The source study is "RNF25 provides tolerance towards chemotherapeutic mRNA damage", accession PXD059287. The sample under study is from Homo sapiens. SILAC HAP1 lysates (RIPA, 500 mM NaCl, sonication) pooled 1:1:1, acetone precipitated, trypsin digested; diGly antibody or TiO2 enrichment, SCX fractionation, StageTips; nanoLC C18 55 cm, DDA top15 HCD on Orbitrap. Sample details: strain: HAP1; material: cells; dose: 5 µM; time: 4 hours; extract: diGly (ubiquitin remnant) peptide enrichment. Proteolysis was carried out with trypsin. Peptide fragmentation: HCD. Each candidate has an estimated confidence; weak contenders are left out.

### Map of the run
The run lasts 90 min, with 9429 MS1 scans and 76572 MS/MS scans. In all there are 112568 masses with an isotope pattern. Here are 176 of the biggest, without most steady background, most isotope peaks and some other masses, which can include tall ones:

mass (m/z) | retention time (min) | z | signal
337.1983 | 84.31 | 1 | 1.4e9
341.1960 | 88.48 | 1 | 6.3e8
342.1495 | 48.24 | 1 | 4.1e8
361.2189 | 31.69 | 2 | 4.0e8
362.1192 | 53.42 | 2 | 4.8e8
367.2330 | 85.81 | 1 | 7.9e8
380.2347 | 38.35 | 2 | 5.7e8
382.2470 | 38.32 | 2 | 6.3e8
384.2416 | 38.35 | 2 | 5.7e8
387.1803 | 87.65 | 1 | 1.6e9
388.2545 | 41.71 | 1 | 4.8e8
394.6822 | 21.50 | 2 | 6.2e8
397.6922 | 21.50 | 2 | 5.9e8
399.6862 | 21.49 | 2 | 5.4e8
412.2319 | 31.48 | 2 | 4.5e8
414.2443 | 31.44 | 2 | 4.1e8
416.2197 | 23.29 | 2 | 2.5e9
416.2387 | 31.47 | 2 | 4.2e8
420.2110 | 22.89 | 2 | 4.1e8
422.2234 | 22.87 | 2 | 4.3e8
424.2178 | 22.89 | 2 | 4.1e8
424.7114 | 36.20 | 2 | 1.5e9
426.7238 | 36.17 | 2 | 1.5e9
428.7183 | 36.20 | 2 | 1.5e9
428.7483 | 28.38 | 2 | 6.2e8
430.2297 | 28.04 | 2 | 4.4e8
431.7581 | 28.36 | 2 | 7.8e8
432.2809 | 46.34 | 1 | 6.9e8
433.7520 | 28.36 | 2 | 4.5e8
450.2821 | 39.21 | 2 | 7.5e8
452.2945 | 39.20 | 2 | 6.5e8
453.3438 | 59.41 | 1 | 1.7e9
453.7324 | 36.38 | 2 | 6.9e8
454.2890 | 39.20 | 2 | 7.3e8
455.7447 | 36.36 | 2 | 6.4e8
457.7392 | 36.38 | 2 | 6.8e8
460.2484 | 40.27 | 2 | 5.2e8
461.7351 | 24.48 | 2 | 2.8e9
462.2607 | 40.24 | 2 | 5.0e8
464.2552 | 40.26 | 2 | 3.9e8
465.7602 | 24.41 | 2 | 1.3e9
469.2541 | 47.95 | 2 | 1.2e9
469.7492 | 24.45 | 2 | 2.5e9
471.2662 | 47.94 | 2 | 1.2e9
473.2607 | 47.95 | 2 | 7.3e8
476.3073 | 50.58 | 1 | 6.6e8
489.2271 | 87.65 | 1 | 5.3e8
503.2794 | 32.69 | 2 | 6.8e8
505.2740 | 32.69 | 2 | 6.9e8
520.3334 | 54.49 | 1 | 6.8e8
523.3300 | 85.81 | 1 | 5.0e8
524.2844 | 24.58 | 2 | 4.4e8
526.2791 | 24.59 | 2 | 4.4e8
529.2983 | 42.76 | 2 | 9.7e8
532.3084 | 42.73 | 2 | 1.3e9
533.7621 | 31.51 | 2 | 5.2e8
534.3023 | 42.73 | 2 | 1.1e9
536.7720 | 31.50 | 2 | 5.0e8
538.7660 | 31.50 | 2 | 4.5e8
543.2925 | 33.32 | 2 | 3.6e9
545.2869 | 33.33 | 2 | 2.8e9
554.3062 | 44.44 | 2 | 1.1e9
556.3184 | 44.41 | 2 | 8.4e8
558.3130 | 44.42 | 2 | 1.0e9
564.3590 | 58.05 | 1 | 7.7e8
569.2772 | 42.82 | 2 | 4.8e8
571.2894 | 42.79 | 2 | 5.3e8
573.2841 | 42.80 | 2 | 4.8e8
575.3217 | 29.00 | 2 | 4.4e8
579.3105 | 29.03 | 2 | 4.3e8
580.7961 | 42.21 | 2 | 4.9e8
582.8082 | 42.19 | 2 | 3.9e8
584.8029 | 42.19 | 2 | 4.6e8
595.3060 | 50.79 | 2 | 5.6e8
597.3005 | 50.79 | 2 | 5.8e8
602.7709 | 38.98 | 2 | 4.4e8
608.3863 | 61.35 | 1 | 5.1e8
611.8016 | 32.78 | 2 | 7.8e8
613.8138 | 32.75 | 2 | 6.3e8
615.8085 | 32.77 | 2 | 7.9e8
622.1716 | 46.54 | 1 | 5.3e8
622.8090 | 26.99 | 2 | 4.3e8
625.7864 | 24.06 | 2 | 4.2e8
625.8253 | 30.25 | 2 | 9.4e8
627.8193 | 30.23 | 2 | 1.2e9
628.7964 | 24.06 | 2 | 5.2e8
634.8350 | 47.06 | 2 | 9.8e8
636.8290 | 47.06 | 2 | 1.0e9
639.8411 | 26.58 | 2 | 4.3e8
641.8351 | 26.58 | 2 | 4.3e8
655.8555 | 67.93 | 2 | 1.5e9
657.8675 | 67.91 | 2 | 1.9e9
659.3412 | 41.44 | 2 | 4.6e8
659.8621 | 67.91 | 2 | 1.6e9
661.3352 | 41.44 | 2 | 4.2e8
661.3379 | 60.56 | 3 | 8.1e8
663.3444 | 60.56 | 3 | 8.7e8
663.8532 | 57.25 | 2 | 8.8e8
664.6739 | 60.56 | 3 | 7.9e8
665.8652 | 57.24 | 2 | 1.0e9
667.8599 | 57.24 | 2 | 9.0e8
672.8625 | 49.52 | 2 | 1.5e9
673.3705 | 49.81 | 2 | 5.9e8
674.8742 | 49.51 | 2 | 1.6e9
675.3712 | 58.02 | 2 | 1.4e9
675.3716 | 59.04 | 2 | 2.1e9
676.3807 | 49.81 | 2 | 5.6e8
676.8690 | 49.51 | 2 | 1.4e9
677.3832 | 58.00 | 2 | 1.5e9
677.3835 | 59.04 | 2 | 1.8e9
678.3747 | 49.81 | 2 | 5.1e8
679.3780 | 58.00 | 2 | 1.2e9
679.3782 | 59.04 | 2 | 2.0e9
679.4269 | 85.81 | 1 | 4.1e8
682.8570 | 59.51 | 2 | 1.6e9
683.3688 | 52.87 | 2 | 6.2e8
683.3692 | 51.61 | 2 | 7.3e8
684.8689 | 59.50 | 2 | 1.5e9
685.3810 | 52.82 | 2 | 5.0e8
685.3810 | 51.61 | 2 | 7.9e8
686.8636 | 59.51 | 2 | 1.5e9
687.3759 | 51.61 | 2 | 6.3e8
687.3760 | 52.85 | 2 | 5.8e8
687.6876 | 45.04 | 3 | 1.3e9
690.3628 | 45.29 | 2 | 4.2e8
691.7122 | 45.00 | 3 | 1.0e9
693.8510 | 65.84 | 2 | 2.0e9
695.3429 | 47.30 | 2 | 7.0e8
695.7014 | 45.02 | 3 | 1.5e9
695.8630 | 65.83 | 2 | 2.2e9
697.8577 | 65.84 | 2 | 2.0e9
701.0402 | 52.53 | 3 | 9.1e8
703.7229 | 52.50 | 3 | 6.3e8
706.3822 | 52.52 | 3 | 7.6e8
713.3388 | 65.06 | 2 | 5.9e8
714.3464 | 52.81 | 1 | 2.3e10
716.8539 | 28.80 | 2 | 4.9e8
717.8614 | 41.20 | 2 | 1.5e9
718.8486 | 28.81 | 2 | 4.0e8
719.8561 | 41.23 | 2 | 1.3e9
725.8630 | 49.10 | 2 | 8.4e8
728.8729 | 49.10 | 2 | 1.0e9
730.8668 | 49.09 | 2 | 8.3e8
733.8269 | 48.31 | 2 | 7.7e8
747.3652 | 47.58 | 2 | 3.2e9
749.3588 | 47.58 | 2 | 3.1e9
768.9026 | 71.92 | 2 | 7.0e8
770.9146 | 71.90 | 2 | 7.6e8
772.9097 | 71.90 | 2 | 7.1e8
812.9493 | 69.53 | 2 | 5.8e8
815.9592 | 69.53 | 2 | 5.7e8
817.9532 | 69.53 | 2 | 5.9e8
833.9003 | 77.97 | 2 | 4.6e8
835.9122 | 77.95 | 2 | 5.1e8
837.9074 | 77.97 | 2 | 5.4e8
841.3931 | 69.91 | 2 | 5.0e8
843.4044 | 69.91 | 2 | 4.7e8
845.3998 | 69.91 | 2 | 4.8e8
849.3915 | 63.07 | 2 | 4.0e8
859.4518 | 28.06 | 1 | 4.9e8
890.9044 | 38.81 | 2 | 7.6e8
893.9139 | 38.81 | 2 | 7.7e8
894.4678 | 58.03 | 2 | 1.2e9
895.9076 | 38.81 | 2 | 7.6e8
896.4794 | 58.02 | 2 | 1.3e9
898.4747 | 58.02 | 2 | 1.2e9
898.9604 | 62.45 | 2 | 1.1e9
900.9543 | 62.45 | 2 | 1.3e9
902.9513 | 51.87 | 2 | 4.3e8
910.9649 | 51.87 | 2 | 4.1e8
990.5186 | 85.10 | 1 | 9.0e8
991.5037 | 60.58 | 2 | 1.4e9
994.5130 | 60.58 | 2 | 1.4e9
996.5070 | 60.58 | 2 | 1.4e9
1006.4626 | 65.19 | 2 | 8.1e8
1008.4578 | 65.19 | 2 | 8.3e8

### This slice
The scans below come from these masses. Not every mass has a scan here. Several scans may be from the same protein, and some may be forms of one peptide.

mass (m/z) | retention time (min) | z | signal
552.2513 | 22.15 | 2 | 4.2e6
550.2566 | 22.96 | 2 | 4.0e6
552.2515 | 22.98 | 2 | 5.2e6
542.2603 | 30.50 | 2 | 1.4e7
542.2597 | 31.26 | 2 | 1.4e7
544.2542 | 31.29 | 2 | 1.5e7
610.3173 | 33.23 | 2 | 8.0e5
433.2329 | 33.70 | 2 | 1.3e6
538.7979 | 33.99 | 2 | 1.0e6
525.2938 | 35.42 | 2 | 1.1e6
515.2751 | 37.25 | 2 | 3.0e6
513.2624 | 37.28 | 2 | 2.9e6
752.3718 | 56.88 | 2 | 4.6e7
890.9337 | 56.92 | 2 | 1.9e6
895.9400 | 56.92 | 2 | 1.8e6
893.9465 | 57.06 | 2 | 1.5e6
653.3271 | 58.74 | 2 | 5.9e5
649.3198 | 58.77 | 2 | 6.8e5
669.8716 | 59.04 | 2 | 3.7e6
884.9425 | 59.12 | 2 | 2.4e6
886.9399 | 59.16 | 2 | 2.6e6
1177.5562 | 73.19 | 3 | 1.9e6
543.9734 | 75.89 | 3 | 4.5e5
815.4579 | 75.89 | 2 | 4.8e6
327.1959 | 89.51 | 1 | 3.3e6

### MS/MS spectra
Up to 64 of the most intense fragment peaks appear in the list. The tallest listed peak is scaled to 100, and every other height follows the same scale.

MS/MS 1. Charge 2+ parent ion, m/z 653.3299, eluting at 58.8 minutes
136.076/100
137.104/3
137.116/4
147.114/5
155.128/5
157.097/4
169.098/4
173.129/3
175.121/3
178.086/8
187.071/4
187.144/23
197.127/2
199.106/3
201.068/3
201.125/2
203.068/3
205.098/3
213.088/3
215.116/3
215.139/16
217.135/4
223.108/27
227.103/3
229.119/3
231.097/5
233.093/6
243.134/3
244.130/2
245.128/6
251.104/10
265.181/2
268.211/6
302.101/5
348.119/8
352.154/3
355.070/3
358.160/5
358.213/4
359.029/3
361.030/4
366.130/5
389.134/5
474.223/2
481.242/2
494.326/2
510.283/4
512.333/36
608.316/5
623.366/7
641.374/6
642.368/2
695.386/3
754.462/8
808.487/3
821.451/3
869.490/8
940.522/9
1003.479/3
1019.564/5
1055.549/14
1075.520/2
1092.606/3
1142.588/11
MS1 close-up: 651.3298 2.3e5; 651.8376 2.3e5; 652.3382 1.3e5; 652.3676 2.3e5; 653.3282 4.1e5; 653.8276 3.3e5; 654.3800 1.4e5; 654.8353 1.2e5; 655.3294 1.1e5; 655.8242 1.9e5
Plausible peptides:
1) YSDADIEPFLK(+8) (confidence 99%)
Explained peaks: 136.08: Y immonium | 137.12: y_1-H2O+ | 155.13: y_1+ | 187.07: DA internal | 199.11: EP-CO internal | 201.13: DI-CO internal | 203.07: SD internal | 215.14: IE-CO internal | 217.14: PF-CO internal | 223.11: a_2+ | 227.10: EP internal | 229.12: DI internal | 233.09: b_2-H2O+ | 243.13: IE internal | 245.13: PF internal | 251.10: b_2+ | 268.21: y_2+ | 302.10: DAD internal | 348.12: b_3-H2O+ | 358.16: DIE internal | 358.21: PFL internal | 366.13: b_3+ | 389.13: SDAD internal | 494.33: y_4-H2O+ | 512.33: y_4+ | 623.37: y_5-H2O+ | 641.37: y_5+ | 754.46: y_6+ | 869.49: y_7+ | 940.52: y_8+ | 1055.55: y_9+ | 1142.59: y_10+

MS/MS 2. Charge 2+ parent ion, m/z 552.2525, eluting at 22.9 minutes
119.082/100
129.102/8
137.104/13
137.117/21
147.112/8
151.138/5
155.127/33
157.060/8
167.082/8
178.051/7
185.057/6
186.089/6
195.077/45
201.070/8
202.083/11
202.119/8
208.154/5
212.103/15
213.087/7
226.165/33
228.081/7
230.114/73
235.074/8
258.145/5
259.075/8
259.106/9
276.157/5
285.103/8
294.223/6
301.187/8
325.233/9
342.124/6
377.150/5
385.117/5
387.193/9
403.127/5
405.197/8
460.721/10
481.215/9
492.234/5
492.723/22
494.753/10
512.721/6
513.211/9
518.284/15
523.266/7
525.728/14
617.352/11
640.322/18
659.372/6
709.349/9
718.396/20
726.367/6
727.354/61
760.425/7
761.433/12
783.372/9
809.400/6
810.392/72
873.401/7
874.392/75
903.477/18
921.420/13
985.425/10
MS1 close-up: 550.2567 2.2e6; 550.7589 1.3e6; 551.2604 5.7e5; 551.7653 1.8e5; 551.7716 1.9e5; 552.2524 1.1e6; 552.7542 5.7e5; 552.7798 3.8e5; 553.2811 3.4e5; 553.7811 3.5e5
Plausible peptides:
1) TQM[+15.9949]SSC[+125.0477]VAK[+8.0142] (confidence 90%)
Explained peaks: 137.12: y_1-H2O+ | 155.13: y_1+ | 202.12: a_2+ | 208.15: y_2-H2O+ | 212.10: b_2-H2O+ | 213.09: b_2-NH3+ | 226.17: y_2+ | 230.11: b_2+ | 325.23: y_3+ | 377.15: b_3+ | 385.12: SSC[+125.0477]-H2O internal | 403.13: SSC[+125.0477] internal | 492.72: y_8-H2O++ | 640.32: y_5+ | 709.35: y_6-H2O+ | 727.35: y_6+ | 810.39: y_7-CH4SO+ | 874.39: y_7+ | 985.43: y_8-NH3+

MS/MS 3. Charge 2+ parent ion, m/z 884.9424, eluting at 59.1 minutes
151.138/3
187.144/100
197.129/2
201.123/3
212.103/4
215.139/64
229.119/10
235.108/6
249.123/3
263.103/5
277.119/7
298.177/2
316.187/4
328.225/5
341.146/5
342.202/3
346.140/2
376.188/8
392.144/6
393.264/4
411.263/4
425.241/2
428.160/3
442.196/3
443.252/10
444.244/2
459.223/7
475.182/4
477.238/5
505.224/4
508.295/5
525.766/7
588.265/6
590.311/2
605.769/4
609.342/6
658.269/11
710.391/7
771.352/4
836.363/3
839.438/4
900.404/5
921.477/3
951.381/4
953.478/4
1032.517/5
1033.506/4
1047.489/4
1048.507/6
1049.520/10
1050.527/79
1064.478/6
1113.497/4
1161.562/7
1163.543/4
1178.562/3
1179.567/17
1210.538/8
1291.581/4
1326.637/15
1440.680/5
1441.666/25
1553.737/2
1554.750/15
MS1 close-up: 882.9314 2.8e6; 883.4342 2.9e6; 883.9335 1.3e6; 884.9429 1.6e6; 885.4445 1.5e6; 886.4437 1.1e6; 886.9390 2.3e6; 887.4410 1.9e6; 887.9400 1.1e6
Plausible peptides:
1) TIIDFEPNETTDLEK(+4) (confidence 99%)
Explained peaks: 151.14: y_1+ | 187.14: a_2+ | 197.13: b_2-H2O+ | 201.12: ID-CO internal | 212.10: PN internal | 215.14: b_2+ | 229.12: ID internal | 235.11: DF-CO internal | 249.12: FE-CO internal | 263.10: DF internal | 277.12: FE internal | 328.23: b_3+ | 341.15: EPN internal | 342.20: IID internal | 376.19: IDF internal | 392.14: DFE internal | 393.26: y_3+ | 425.24: b_4-H2O+ | 442.20: PNET internal | 443.25: b_4+ | 477.24: y_8++ | 508.30: y_4+ | 525.77: y_9++ | 590.31: b_5+ | 609.34: y_5+ | 658.27: PNETTD internal | 710.39: y_6+ | 839.44: y_7+ | 953.48: y_8+ | 1032.52: y_9-H2O+ | 1033.51: y_9-NH3+ | 1050.53: y_9+ | 1161.56: y_10-H2O+ | 1179.57: y_10+ | 1326.64: y_11+ | 1441.67: y_12+ | 1554.75: y_13+

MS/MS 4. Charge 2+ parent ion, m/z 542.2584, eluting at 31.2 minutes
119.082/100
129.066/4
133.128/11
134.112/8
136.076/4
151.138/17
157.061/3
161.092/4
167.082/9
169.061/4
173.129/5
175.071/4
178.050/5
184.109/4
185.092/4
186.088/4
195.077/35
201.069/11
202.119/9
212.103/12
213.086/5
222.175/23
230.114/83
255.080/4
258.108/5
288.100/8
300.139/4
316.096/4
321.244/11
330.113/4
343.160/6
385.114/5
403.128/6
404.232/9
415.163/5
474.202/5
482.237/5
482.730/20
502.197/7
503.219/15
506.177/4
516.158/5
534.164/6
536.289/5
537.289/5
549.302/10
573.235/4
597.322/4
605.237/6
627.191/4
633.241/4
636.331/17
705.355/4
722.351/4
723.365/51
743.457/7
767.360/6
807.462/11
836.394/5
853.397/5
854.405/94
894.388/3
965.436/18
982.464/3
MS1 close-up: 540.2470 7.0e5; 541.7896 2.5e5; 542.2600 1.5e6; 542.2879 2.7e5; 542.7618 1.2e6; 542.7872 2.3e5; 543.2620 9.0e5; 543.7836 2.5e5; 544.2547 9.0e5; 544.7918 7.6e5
Plausible peptides:
1) TQMSSC[+125.0477]VAK[+4.0251] (confidence 90%)
Explained peaks: 133.13: y_1-H2O+ | 134.11: y_1-NH3+ | 151.14: y_1+ | 157.06: SS-H2O internal | 175.07: SS internal | 202.12: a_2+ | 212.10: b_2-H2O+ | 213.09: b_2-NH3+ | 222.18: y_2+ | 230.11: b_2+ | 288.10: SC[+125.0477]-CO internal | 316.10: SC[+125.0477] internal | 321.24: y_3+ | 403.13: SSC[+125.0477] internal | 415.16: SC[+125.0477]V internal | 482.73: y_8-H2O++ | 502.20: SSC[+125.0477]V internal | 549.30: y_4+ | 636.33: y_5+ | 705.36: y_6-H2O+ | 723.37: y_6+ | 836.39: y_7-H2O+ | 854.41: y_7+ | 965.44: y_8-NH3+ | 982.46: y_8+

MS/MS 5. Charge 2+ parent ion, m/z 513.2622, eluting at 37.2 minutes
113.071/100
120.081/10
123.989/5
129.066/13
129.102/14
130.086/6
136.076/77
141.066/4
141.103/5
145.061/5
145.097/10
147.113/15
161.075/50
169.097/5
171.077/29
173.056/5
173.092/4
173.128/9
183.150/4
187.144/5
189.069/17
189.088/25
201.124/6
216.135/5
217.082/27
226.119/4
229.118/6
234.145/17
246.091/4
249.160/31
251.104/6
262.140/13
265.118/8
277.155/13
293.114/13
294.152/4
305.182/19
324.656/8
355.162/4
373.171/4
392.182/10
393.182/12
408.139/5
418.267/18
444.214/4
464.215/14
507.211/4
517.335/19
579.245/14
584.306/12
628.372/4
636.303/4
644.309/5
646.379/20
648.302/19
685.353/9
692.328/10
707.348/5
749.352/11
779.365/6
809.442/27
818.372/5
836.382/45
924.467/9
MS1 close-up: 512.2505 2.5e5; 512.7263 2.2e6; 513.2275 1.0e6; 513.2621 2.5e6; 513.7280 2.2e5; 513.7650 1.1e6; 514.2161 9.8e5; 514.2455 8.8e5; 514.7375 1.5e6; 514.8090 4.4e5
Plausible peptides:
1) TDYEVLASK (confidence 99%)
Explained peaks: 129.10: y_1-H2O+ | 130.09: y_1-NH3+ | 136.08: Y immonium | 147.11: y_1+ | 189.09: a_2+ | 201.12: y_4-NH3++ | 216.14: y_2-H2O+ | 217.08: b_2+ | 234.15: y_2+ | 305.18: y_3+ | 392.18: YEV internal | 408.14: DYE internal | 418.27: y_4+ | 507.21: DYEV internal | 517.34: y_5+ | 628.37: y_6-H2O+ | 646.38: y_6+ | 809.44: y_7+ | 924.47: y_8+

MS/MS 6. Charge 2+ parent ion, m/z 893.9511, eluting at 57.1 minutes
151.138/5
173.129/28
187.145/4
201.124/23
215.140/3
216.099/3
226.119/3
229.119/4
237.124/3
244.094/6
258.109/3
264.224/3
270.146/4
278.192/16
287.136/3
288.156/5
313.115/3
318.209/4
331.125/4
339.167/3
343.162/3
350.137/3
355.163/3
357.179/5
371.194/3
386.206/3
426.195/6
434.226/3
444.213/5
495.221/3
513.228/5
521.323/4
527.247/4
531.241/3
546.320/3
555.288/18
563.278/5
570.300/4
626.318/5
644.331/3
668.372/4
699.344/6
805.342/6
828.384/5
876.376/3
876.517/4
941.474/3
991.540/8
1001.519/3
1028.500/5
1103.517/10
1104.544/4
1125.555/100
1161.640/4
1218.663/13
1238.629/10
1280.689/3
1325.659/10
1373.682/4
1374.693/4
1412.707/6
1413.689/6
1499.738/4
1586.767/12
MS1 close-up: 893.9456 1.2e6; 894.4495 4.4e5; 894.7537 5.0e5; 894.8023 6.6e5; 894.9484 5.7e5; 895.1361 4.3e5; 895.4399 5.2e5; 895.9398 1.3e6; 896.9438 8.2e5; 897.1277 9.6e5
Plausible peptides:
1) TVSSSSLPSLEEYEPR(+6) (confidence 90%)
Explained peaks: 173.13: a_2+ | 201.12: b_2+ | 270.15: b_3-H2O+ | 278.19: y_2+ | 288.16: b_3+ | 357.18: b_4-H2O+ | 444.21: b_5-H2O+ | 531.24: b_6-H2O+ | 563.28: y_9++ | 570.30: y_4+ | 644.33: b_7-H2O+ | 699.34: y_5+ | 828.38: y_6+ | 941.47: y_7+ | 1028.50: y_8+ | 1125.56: y_9+ | 1238.63: y_10+ | 1325.66: y_11+ | 1412.71: y_12+ | 1499.74: y_13+ | 1586.77: y_14+

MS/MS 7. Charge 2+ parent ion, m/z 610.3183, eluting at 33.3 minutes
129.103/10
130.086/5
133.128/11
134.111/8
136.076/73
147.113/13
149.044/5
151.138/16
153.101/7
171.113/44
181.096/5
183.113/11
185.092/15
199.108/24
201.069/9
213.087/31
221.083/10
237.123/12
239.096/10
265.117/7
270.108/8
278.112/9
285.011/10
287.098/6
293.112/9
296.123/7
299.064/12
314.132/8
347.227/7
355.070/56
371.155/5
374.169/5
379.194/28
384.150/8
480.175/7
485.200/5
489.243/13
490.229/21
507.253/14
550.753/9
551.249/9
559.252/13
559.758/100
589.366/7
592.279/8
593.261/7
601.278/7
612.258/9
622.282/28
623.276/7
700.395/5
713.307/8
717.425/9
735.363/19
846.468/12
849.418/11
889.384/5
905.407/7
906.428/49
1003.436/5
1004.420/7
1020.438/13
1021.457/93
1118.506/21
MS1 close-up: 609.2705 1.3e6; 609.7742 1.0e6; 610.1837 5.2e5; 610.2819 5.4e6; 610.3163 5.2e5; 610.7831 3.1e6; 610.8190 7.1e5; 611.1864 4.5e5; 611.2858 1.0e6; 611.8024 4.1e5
Plausible peptides:
1) (pyro)-QVYEQK(gg)SLK (confidence 90%)
Explained peaks: 129.10: y_1-H2O+ | 130.09: y_1-NH3+ | 136.08: Y immonium | 147.11: y_1+ | 183.11: a_2+ | 347.23: y_3+ | 374.17: b_3+ | 485.20: b_4-H2O+ | 589.37: y_4+ | 700.40: y_5-NH3+ | 717.43: y_5+ | 846.47: y_6+

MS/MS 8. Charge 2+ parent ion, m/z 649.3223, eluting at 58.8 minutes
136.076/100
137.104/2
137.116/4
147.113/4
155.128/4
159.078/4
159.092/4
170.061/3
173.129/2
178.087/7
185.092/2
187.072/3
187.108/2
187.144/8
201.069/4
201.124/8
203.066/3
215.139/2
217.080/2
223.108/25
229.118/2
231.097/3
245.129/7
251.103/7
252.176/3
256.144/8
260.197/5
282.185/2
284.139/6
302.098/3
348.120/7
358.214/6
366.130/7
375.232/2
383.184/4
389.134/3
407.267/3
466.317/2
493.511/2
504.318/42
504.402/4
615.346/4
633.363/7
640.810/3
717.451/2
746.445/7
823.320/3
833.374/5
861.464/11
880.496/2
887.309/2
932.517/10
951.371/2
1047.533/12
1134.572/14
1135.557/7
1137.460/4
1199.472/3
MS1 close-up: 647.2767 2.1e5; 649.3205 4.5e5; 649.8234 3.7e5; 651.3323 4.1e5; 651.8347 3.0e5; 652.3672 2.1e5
Compared with scan 1, this peptide measures about 8.02 Da lighter. Shared peaks include that scan's b_2+ and b_3+. Shifted by that mass: scan 1's y_1+ to 147.11, y_2+ to 260.20, y_4+ to 504.32, y_5+ to 633.36, y_6+ to 746.45.
Plausible peptides:
1) YSDADIEPFLK (confidence 99%)
Explained peaks: 136.08: Y immonium | 147.11: y_1+ | 159.08: DA-CO internal | 187.07: DA internal | 201.12: DI-CO internal | 203.07: SD internal | 223.11: a_2+ | 229.12: DI internal | 245.13: PF internal | 251.10: b_2+ | 260.20: y_2+ | 302.10: DAD internal | 348.12: b_3-H2O+ | 358.21: PFL internal | 366.13: b_3+ | 389.13: SDAD internal | 407.27: y_3+ | 504.32: y_4+ | 615.35: y_5-H2O+ | 633.36: y_5+ | 640.81: precursor-NH3++ | 746.45: y_6+ | 861.46: y_7+ | 932.52: y_8+ | 1047.53: y_9+ | 1134.57: y_10+

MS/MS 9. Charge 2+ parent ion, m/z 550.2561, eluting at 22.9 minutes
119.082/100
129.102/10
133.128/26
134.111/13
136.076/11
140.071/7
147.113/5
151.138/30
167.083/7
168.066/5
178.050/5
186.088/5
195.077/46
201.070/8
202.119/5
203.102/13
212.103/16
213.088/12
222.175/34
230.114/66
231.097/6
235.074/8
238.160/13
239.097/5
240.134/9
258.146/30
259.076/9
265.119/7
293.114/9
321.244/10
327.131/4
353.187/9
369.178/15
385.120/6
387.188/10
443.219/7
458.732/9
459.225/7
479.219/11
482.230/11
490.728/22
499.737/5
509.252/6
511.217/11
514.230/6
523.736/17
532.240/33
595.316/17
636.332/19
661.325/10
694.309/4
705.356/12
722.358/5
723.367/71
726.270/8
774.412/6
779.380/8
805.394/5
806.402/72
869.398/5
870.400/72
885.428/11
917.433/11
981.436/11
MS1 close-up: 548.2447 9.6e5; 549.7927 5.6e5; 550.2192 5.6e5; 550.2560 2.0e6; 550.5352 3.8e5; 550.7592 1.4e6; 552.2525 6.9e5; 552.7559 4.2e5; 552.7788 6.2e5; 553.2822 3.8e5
Against scan 4, this peptide measures about 16.00 Da heavier. The peaks in common include that scan's b_2+, y_1+, y_2+, y_3+, y_5+ and y_6+. Moved by the same mass: scan 4's y_7+ to 870.40.
Plausible peptides:
1) TQM[+15.9949]SSC[+125.0477]VAK[+4.0251] (confidence 90%)
Explained peaks: 133.13: y_1-H2O+ | 134.11: y_1-NH3+ | 151.14: y_1+ | 202.12: a_2+ | 212.10: b_2-H2O+ | 213.09: b_2-NH3+ | 222.18: y_2+ | 230.11: b_2+ | 321.24: y_3+ | 490.73: y_8-H2O++ | 499.74: y_8++ | 636.33: y_5+ | 705.36: y_6-H2O+ | 723.37: y_6+ | 806.40: y_7-CH4SO+ | 870.40: y_7+ | 981.44: y_8-NH3+

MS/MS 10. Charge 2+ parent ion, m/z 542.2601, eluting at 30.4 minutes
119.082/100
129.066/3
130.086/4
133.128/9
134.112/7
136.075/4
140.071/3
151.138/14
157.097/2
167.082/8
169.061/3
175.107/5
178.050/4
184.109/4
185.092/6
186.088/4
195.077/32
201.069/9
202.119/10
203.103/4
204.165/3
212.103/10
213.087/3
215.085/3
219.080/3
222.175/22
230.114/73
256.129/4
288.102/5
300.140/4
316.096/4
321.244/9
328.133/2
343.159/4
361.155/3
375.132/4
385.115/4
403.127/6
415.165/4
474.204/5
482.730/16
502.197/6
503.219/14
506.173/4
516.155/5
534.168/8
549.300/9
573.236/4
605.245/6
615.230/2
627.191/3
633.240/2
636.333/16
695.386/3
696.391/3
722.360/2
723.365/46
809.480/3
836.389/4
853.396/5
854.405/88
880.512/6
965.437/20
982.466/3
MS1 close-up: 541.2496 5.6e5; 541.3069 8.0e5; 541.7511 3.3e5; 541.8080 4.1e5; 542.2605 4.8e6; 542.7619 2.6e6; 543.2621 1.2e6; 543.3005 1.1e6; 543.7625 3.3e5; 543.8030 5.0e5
Same precursor as scan 4. The peaks in common include scan 4's y_1+, y_2+, y_3+, y_4+, y_5+, y_6+, y_7+ and y_8+.
Plausible peptides:
1) TQMSSC[+125.0477]VAK[+4.0251] (confidence 90%)
Explained peaks: 133.13: y_1-H2O+ | 134.11: y_1-NH3+ | 151.14: y_1+ | 201.07: MS-H2O internal | 202.12: a_2+ | 204.17: y_2-H2O+ | 212.10: b_2-H2O+ | 213.09: b_2-NH3+ | 219.08: MS internal | 222.18: y_2+ | 230.11: b_2+ | 288.10: SC[+125.0477]-CO internal | 300.14: C[+125.0477]V-CO internal | 316.10: SC[+125.0477] internal | 321.24: y_3+ | 328.13: C[+125.0477]V internal | 361.16: b_3+ | 385.12: SSC[+125.0477]-H2O internal | 403.13: SSC[+125.0477] internal | 415.17: SC[+125.0477]V internal | 482.73: y_8-H2O++ | 502.20: SSC[+125.0477]V internal | 534.17: MSSC[+125.0477] internal | 549.30: y_4+ | 636.33: y_5+ | 723.37: y_6+ | 836.39: y_7-H2O+ | 854.41: y_7+ | 965.44: y_8-NH3+ | 982.47: y_8+

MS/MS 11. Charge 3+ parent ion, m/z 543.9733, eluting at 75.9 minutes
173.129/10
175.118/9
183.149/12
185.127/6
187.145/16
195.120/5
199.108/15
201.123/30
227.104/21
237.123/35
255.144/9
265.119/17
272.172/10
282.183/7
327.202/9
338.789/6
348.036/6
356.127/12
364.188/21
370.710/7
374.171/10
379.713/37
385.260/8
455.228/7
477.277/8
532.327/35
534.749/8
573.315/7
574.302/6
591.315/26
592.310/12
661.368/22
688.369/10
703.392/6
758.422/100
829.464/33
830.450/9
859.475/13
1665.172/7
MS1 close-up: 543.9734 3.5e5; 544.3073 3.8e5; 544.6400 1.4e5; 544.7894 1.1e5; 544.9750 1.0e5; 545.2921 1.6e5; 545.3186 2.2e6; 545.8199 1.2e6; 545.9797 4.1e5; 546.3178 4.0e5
Plausible peptides:
1) TYVLNPLAPEFIPR (confidence 99%)
Explained peaks: 175.12: y_1+ | 185.13: LA internal | 199.11: PE-CO internal | 227.10: PE internal | 237.12: a_2+ | 255.14: y_2-NH3+ | 265.12: b_2+ | 272.17: y_2+ | 282.18: PLA internal | 327.20: VLN internal | 364.19: b_3+ | 370.71: y_6-H2O++ | 374.17: PEF internal | 379.71: y_6++ | 385.26: y_3+ | 477.28: b_4+ | 532.33: y_4+ | 591.32: b_5+ | 661.37: y_5+ | 688.37: b_6+ | 758.42: y_6+ | 829.46: y_7+

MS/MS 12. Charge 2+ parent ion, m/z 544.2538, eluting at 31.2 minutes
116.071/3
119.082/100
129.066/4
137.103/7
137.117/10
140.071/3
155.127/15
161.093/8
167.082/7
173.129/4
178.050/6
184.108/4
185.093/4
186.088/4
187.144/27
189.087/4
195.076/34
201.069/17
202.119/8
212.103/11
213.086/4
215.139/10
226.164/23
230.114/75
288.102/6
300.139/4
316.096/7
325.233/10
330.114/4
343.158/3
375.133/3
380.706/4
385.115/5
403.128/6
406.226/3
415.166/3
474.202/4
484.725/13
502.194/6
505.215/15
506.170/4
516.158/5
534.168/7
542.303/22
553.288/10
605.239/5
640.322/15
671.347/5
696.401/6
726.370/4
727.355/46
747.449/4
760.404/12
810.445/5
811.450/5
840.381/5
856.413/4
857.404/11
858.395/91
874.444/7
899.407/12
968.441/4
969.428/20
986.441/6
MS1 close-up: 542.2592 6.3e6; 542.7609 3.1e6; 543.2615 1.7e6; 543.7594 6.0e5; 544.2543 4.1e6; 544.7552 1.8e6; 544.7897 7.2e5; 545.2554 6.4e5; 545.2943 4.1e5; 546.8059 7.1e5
Against scan 2, the neutral mass is about 16.00 Da lighter. The peaks in common include scan 2's b_2+, y_1+, y_2+, y_3+, y_5+ and y_6+. Shifted by that mass: scan 2's y_7+ to 858.40.
Plausible peptides:
1) TQMSSC[+125.0477]VAK[+8.0142] (confidence 90%)
Explained peaks: 137.12: y_1-H2O+ | 155.13: y_1+ | 202.12: a_2+ | 212.10: b_2-H2O+ | 213.09: b_2-NH3+ | 226.16: y_2+ | 230.11: b_2+ | 288.10: SC[+125.0477]-CO internal | 316.10: SC[+125.0477] internal | 325.23: y_3+ | 385.12: SSC[+125.0477]-H2O internal | 403.13: SSC[+125.0477] internal | 415.17: SC[+125.0477]V internal | 484.73: y_8-H2O++ | 502.19: SSC[+125.0477]V internal | 534.17: MSSC[+125.0477] internal | 553.29: y_4+ | 640.32: y_5+ | 727.36: y_6+ | 840.38: y_7-H2O+ | 858.40: y_7+ | 968.44: y_8-H2O+ | 969.43: y_8-NH3+

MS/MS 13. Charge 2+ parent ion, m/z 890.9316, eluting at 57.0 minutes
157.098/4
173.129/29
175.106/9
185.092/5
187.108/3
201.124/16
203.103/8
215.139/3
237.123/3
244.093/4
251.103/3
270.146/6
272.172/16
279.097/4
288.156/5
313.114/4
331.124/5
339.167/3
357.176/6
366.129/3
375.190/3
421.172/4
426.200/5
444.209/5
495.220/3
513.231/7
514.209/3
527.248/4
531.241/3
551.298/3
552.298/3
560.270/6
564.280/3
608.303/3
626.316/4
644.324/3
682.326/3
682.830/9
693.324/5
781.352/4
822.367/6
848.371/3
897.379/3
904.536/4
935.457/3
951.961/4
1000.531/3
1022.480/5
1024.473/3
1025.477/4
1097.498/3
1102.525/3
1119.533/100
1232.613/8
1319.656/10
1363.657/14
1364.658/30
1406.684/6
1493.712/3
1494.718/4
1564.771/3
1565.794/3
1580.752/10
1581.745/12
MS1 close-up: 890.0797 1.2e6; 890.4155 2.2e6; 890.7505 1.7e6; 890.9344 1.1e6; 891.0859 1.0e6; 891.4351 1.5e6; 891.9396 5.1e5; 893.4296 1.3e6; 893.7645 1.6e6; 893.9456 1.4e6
Against scan 6, the neutral mass is about 6.04 Da lighter. Shared peaks include that scan's b_2+ and b_3+. Moved by the same mass, divided by the ion's charge: scan 6's y_8+ to 1022.48, y_9+ to 1119.53, y_9++ to 560.27, y_10+ to 1232.61, y_12+ to 1406.68.
Plausible peptides:
1) TVSSSSLPSLEEYEPR (confidence 99%)
Explained peaks: 157.10: PS-CO internal | 173.13: a_2+ | 185.09: PS internal | 187.11: VS internal | 201.12: b_2+ | 270.15: b_3-H2O+ | 272.17: y_2+ | 288.16: b_3+ | 357.18: b_4-H2O+ | 375.19: b_4+ | 444.21: b_5-H2O+ | 531.24: b_6-H2O+ | 560.27: y_9++ | 564.28: y_4+ | 608.30: y_10-NH3++ | 644.32: b_7-H2O+ | 693.32: y_5+ | 822.37: y_6+ | 935.46: y_7+ | 1022.48: y_8+ | 1119.53: y_9+ | 1232.61: y_10+ | 1319.66: y_11+ | 1406.68: y_12+ | 1493.71: y_13+ | 1494.72: y_13+ isotope | 1580.75: y_14+ | 1581.75: y_14+ isotope

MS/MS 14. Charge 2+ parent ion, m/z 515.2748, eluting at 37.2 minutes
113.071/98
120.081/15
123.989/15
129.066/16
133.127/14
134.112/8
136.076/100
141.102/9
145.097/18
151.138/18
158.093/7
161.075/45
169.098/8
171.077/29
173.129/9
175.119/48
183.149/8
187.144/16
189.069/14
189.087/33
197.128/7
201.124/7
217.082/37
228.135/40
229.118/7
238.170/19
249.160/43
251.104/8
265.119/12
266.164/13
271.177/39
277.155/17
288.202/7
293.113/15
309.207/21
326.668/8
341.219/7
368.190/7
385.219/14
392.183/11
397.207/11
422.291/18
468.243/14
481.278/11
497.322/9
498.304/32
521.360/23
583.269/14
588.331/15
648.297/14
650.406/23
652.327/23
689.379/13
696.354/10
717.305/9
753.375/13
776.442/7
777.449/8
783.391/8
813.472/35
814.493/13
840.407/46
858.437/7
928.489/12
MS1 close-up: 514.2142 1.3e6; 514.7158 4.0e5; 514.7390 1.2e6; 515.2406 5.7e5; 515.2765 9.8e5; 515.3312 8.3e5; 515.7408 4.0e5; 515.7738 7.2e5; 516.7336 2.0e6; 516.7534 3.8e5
Against scan 5, the neutral mass is about 4.03 Da heavier. Recurring here: scan 5's b_2+. Shifted by that mass: scan 5's y_1+ to 151.14, y_2+ to 238.17, y_3+ to 309.21, y_4+ to 422.29, y_5+ to 521.36.
Plausible peptides:
1) TDYEVLASK(+4) (confidence 99%)
Explained peaks: 133.13: y_1-H2O+ | 134.11: y_1-NH3+ | 136.08: Y immonium | 151.14: y_1+ | 189.09: a_2+ | 217.08: b_2+ | 238.17: y_2+ | 309.21: y_3+ | 392.18: YEV internal | 422.29: y_4+ | 521.36: y_5+ | 650.41: y_6+ | 813.47: y_7+ | 928.49: y_8+

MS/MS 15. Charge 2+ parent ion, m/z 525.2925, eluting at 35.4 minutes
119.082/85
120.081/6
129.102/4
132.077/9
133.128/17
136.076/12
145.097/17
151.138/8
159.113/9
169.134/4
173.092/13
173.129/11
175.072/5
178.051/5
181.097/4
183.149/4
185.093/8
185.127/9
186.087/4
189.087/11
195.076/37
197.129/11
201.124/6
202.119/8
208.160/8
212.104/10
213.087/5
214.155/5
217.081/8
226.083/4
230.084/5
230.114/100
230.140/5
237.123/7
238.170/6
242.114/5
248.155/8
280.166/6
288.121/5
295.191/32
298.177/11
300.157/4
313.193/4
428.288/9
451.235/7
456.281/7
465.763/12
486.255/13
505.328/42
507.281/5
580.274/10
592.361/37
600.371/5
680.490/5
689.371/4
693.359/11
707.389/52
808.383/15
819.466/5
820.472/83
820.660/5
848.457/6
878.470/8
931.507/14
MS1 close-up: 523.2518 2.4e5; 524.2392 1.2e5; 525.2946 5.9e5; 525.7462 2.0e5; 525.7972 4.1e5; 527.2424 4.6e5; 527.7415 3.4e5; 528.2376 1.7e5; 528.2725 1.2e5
Plausible peptides:
1) TQIDSPLSGK(+4) (confidence 99%)
Explained peaks: 133.13: y_1-H2O+ | 151.14: y_1+ | 173.13: LS-CO internal | 185.09: SP internal | 201.12: LS internal | 202.12: a_2+ | 208.16: y_2+ | 212.10: b_2-H2O+ | 213.09: b_2-NH3+ | 230.11: b_2+ | 280.17: SPL-H2O internal | 295.19: y_3+ | 298.18: SPL internal | 465.76: y_9-H2O++ | 505.33: y_5+ | 592.36: y_6+ | 689.37: y_7-H2O+ | 707.39: y_7+ | 820.47: y_8+ | 931.51: y_9-NH3+

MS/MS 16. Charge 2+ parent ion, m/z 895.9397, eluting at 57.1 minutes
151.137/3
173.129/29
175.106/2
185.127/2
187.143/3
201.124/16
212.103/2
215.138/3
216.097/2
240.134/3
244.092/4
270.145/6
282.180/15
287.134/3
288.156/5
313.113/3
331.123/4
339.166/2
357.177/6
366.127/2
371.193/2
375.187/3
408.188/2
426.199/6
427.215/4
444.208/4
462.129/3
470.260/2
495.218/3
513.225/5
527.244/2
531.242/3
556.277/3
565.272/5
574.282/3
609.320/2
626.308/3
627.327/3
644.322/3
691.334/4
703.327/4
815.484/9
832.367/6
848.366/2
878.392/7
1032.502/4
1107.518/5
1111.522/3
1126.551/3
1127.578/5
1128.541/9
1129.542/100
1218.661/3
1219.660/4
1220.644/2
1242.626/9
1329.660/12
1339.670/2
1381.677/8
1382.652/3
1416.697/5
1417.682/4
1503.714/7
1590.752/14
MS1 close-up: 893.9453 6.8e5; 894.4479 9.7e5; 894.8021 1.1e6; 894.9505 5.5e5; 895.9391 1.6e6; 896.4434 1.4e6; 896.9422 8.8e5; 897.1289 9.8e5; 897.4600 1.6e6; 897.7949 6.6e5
Compared with scan 13, the neutral mass is about 10.02 Da heavier. The peaks in common include scan 13's b_2+, b_3+ and b_4+. Shifted by that mass: that scan's y_2+ to 282.18, y_5+ to 703.33, y_6+ to 832.37, y_8+ to 1032.50, y_9+ to 1129.54.
Plausible peptides:
1) TVSSSSLPSLEEYEPR(+10) (confidence 99%)
Explained peaks: 173.13: a_2+ | 185.13: y_1+ | 201.12: b_2+ | 270.15: b_3-H2O+ | 282.18: y_2+ | 288.16: b_3+ | 357.18: b_4-H2O+ | 375.19: b_4+ | 444.21: b_5-H2O+ | 531.24: b_6-H2O+ | 556.28: y_4-H2O+ | 565.27: y_9++ | 574.28: y_4+ | 644.32: b_7-H2O+ | 703.33: y_5+ | 832.37: y_6+ | 1032.50: y_8+ | 1111.52: y_9-H2O+ | 1129.54: y_9+ | 1242.63: y_10+ | 1329.66: y_11+ | 1416.70: y_12+ | 1503.71: y_13+ | 1590.75: y_14+

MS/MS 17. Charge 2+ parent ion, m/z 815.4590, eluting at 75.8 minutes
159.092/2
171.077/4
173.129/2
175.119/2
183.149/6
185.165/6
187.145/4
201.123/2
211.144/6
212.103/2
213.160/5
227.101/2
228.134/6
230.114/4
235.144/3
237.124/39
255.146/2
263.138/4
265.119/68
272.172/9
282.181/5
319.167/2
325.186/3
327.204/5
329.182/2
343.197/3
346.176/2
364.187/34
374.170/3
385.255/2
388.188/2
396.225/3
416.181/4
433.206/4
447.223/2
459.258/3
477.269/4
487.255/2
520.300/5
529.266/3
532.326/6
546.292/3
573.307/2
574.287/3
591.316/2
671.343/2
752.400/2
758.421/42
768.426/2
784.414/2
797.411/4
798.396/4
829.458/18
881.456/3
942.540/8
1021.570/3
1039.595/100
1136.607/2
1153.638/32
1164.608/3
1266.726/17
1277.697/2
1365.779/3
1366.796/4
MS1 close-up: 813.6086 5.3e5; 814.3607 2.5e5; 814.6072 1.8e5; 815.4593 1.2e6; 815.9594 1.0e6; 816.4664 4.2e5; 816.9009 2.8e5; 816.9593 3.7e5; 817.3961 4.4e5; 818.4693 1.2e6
The same neutral mass as scan 11, in a different charge state and at about the same time. Shared peaks include scan 11's b_4+, b_5+, y_1+, y_2+, y_3+, y_4+, y_6+ and y_7+.
Plausible peptides:
1) TYVLNPLAPEFIPR (confidence 99%)
Explained peaks: 175.12: y_1+ | 183.15: PL-CO internal | 185.17: VL-CO internal | 211.14: PL internal | 212.10: NP internal | 213.16: VL internal | 227.10: PE internal | 228.13: LN internal | 235.14: YV-CO internal | 237.12: a_2+ | 255.15: y_2-NH3+ | 263.14: YV internal | 265.12: b_2+ | 272.17: y_2+ | 282.18: PLA internal | 325.19: LNP internal | 327.20: VLN internal | 346.18: b_3-H2O+ | 364.19: b_3+ | 374.17: PEF internal | 385.26: y_3+ | 396.23: NPLA internal | 459.26: b_4-H2O+ | 477.27: b_4+ | 487.26: PEFI internal | 520.30: y_9++ | 532.33: y_4+ | 573.31: b_5-H2O+ | 574.29: b_5-NH3+ | 591.32: b_5+ | 671.34: b_6-NH3+ | 758.42: y_6+ | 829.46: y_7+ | 942.54: y_8+ | 1039.60: y_9+ | 1136.61: y_10-NH3+ | 1153.64: y_10+ | 1266.73: y_11+ | 1365.78: y_12+

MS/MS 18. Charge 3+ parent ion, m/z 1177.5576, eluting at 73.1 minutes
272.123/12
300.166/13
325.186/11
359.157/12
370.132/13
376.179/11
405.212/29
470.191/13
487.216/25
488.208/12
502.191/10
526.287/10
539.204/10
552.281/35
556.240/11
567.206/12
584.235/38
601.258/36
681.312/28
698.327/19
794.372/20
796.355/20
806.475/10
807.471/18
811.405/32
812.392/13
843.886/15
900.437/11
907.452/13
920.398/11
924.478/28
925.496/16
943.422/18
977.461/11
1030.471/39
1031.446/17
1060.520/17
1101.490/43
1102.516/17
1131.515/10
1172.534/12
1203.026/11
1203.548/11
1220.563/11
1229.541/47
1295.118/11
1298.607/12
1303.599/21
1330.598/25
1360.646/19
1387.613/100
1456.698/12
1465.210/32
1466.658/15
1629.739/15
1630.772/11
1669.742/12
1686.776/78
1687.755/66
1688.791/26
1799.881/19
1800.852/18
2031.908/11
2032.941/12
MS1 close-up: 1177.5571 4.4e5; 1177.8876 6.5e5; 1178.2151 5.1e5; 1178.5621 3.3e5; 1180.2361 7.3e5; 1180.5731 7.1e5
Plausible peptides:
1) VGDSQNPLLSDGDLSTMIGK(gg)GTGAASFDEFGNSK isolated at M+1 (confidence 99%)
Explained peaks: 272.12: b_3+ | 300.17: GK(gg) internal | 325.19: NPL internal | 359.16: b_4+ | 405.21: y_4+ | 470.19: b_5-NH3+ | 487.22: b_5+ | 526.29: PLLSD internal | 552.28: y_5+ | 584.24: b_6-NH3+ | 601.26: b_6+ | 681.31: y_6+ | 698.33: b_7+ | 794.37: b_8-NH3+ | 796.36: y_7+ | 811.41: b_8+ | 843.89: y_16++ | 900.44: y_17++ | 907.45: b_9-NH3+ | 924.48: b_9+ | 943.42: y_8+ | 1030.47: y_9+ | 1101.49: y_10+ | 1172.53: y_11+ | 1229.54: y_12+ | 1298.61: b_13+ | 1303.60: y_25++ | 1330.60: y_13+ | 1387.61: y_14+ | 1456.70: y_28-NH3++ | 1465.21: y_28++ | 1629.74: y_15+ | 1669.74: y_16-NH3+ | 1686.78: y_16+ | 1799.88: y_17+ | 2031.91: y_19+

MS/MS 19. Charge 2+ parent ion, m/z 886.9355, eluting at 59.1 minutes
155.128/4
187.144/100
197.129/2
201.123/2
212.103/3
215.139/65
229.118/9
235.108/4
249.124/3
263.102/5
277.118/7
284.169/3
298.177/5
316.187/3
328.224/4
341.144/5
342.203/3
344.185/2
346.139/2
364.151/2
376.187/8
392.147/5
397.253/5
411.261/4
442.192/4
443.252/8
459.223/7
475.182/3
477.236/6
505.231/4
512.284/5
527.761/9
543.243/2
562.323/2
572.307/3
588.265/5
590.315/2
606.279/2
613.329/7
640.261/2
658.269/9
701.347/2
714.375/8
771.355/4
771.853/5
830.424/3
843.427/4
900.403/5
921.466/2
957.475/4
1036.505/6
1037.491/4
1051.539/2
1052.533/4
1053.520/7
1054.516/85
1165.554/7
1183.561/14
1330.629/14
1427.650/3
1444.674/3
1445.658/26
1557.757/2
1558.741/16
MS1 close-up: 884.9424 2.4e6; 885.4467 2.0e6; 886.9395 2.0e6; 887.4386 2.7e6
Against scan 3, this peptide measures about 3.99 Da heavier. Recurring here: scan 3's b_2+, b_3+, b_4+ and b_5+. Moved by the same mass: that scan's y_1+ to 155.13, y_3+ to 397.25, y_4+ to 512.28, y_5+ to 613.33, y_6+ to 714.38.
Plausible peptides:
1) TIIDFEPNETTDLEK(+8) (confidence 99%)
Explained peaks: 155.13: y_1+ | 187.14: a_2+ | 197.13: b_2-H2O+ | 201.12: ID-CO internal | 212.10: PN internal | 215.14: b_2+ | 229.12: ID internal | 235.11: DF-CO internal | 249.12: FE-CO internal | 263.10: DF internal | 277.12: FE internal | 284.17: y_2+ | 328.22: b_3+ | 341.14: EPN internal | 342.20: IID internal | 376.19: IDF internal | 392.15: DFE internal | 397.25: y_3+ | 442.19: PNET internal | 443.25: b_4+ | 505.23: IDFE internal | 512.28: y_4+ | 527.76: y_9++ | 543.24: PNETT internal | 562.32: a_5+ | 572.31: b_5-H2O+ | 590.32: b_5+ | 613.33: y_5+ | 658.27: PNETTD internal | 701.35: b_6-H2O+ | 714.38: y_6+ | 771.36: y_13-NH3++ | 771.85: y_13-NH3++ isotope | 843.43: y_7+ | 957.48: y_8+ | 1036.51: y_9-H2O+ | 1037.49: y_9-NH3+ | 1054.52: y_9+ | 1165.55: y_10-H2O+ | 1183.56: y_10+ | 1330.63: y_11+ | 1427.65: y_12-H2O+ | 1445.66: y_12+ | 1558.74: y_13+

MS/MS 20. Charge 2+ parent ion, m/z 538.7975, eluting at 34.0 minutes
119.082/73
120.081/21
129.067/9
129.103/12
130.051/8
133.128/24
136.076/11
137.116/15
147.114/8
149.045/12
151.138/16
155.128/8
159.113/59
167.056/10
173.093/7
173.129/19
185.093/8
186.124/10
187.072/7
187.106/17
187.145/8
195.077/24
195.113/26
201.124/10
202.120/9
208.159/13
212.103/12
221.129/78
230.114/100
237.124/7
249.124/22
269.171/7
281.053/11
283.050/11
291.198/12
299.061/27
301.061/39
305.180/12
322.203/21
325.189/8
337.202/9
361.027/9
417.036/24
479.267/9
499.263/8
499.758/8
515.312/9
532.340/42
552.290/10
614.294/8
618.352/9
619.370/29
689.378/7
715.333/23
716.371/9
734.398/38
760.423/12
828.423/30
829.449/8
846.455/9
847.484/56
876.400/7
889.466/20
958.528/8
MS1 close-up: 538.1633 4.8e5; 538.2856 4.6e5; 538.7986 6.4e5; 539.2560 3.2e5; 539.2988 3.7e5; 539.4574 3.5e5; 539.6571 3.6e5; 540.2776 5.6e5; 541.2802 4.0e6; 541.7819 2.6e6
Plausible peptides:
1) TQIDSPLNGK(+4) (confidence 99%)
Explained peaks: 133.13: y_1-H2O+ | 151.14: y_1+ | 202.12: a_2+ | 208.16: y_2+ | 212.10: b_2-H2O+ | 230.11: b_2+ | 305.18: y_3-NH3+ | 322.20: y_3+ | 325.19: b_3-H2O+ | 479.27: y_9-H2O++ | 515.31: y_5-NH3+ | 532.34: y_5+ | 619.37: y_6+ | 734.40: y_7+ | 847.48: y_8+

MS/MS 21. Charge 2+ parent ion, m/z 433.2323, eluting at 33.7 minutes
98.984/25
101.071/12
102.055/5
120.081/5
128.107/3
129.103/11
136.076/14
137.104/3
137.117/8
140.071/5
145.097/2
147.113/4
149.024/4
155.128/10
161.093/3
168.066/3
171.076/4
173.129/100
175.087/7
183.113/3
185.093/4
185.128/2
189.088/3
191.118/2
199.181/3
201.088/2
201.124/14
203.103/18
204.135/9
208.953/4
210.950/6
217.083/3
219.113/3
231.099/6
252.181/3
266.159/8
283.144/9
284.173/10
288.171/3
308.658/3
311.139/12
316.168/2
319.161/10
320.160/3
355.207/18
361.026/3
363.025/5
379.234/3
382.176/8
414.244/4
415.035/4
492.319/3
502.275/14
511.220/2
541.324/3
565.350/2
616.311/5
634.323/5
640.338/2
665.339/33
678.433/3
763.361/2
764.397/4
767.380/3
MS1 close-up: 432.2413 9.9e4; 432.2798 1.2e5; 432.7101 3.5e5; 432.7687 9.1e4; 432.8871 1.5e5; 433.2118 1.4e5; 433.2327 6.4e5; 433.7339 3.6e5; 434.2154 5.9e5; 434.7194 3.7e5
Plausible peptides:
1) TVYFAEK(+8) (confidence 99%)
Explained peaks: 102.06: E immonium | 120.08: F immonium | 136.08: Y immonium | 137.12: y_1-H2O+ | 155.13: y_1+ | 173.13: a_2+ | 183.11: b_2-H2O+ | 191.12: FA-CO internal | 201.09: AE internal | 201.12: b_2+ | 219.11: FA internal | 266.16: y_2-H2O+ | 283.14: YF-CO internal | 284.17: y_2+ | 311.14: YF internal | 355.21: y_3+ | 382.18: YFA internal | 502.28: y_4+ | 511.22: YFAE internal | 665.34: y_5+

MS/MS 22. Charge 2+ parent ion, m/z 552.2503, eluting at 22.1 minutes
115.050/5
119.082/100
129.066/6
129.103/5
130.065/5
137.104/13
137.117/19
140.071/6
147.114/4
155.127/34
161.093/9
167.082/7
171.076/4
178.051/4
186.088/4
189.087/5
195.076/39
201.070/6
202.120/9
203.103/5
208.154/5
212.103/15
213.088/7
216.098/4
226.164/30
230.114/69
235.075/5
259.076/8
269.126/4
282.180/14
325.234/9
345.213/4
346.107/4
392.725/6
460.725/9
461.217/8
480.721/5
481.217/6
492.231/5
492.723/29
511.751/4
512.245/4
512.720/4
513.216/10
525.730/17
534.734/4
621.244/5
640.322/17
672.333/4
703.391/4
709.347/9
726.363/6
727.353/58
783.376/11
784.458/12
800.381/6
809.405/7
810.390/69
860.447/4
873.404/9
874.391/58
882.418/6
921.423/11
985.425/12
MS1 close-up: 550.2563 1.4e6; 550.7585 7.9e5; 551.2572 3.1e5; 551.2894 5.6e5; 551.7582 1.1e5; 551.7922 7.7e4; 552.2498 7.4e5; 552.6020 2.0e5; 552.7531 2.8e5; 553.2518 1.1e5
The same precursor as scan 2. Shared peaks include scan 2's b_2+, y_1+, y_2+, y_3+, y_5+, y_6+ and y_7+.
Plausible peptides:
1) TQM[+15.9949]SSC[+125.0477]VAK[+8.0142] (confidence 90%)
Explained peaks: 137.12: y_1-H2O+ | 155.13: y_1+ | 202.12: a_2+ | 208.15: y_2-H2O+ | 212.10: b_2-H2O+ | 213.09: b_2-NH3+ | 226.16: y_2+ | 230.11: b_2+ | 235.08: M[+15.9949]S internal | 325.23: y_3+ | 492.72: y_8-H2O++ | 640.32: y_5+ | 709.35: y_6-H2O+ | 727.35: y_6+ | 810.39: y_7-CH4SO+ | 874.39: y_7+ | 985.43: y_8-NH3+

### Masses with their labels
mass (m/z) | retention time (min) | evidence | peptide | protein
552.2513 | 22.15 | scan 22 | TQM[+15.9949]SSC[+125.0477]VAK[+8.0142] | CKAP5
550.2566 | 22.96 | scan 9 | TQM[+15.9949]SSC[+125.0477]VAK[+4.0251] | CKAP5
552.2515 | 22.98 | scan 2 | TQM[+15.9949]SSC[+125.0477]VAK[+8.0142] | CKAP5
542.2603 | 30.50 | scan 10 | TQMSSC[+125.0477]VAK[+4.0251] | CKAP5
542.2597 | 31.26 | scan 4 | TQMSSC[+125.0477]VAK[+4.0251] | CKAP5
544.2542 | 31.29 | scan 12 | TQMSSC[+125.0477]VAK[+8.0142] | CKAP5
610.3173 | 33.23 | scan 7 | (pyro)-QVYEQK(gg)SLK | GTF2B
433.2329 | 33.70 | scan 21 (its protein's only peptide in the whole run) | TVYFAEK(+8) | CRIP2 (rests on one peptide)
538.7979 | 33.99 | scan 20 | TQIDSPLNGK(+4) | VCAM1
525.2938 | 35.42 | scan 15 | TQIDSPLSGK(+4) | VCAM1
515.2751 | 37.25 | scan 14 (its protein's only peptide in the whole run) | TDYEVLASK(+4) | DGKE (rests on one peptide)
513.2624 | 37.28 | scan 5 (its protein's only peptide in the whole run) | TDYEVLASK | DGKE (rests on one peptide)
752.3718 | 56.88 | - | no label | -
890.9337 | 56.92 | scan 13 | TVSSSSLPSLEEYEPR | HELZ
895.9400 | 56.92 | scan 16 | TVSSSSLPSLEEYEPR(+10) | HELZ
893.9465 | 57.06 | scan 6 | TVSSSSLPSLEEYEPR(+6) | HELZ
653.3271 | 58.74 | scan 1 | YSDADIEPFLK(+8) | CKAP5
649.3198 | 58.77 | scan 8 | YSDADIEPFLK | CKAP5
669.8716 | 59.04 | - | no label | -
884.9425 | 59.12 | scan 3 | TIIDFEPNETTDLEK(+4) | HELZ
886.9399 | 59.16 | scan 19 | TIIDFEPNETTDLEK(+8) | HELZ
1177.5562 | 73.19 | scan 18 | VGDSQNPLLSDGDLSTMIGK(gg)GTGAASFDEFGNSK isolated at M+1 | GTF2B
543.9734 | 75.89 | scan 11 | TYVLNPLAPEFIPR | HELZ
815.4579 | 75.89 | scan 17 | TYVLNPLAPEFIPR | HELZ
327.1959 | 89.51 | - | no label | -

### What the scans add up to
- Scans 1, 2, 4, 8, 9, 10, 12 and 22: 2 peptides of Cytoskeleton-associated protein 5 (CKAP5, Q14008). These scans cover residues 1198-1206 and 1860-1870 of its 2032 residues.
- Scans 3, 6, 11, 13, 16, 17 and 19: 3 peptides of Probable helicase with zinc finger domain (HELZ, P42694). These scans cover residues 412-426, 1097-1110 and 1736-1751 of its 1942 residues.
- Scans 7 and 18: 2 peptides of Transcription initiation factor IIB (GTF2B, Q00403). These scans cover residues 67-100 and 144-152 of its 316 residues.
- Scans 15 and 20: 2 peptides of Vascular cell adhesion protein 1 (VCAM1, P19320). These scans cover residues 61-70 and 349-358 of its 739 residues.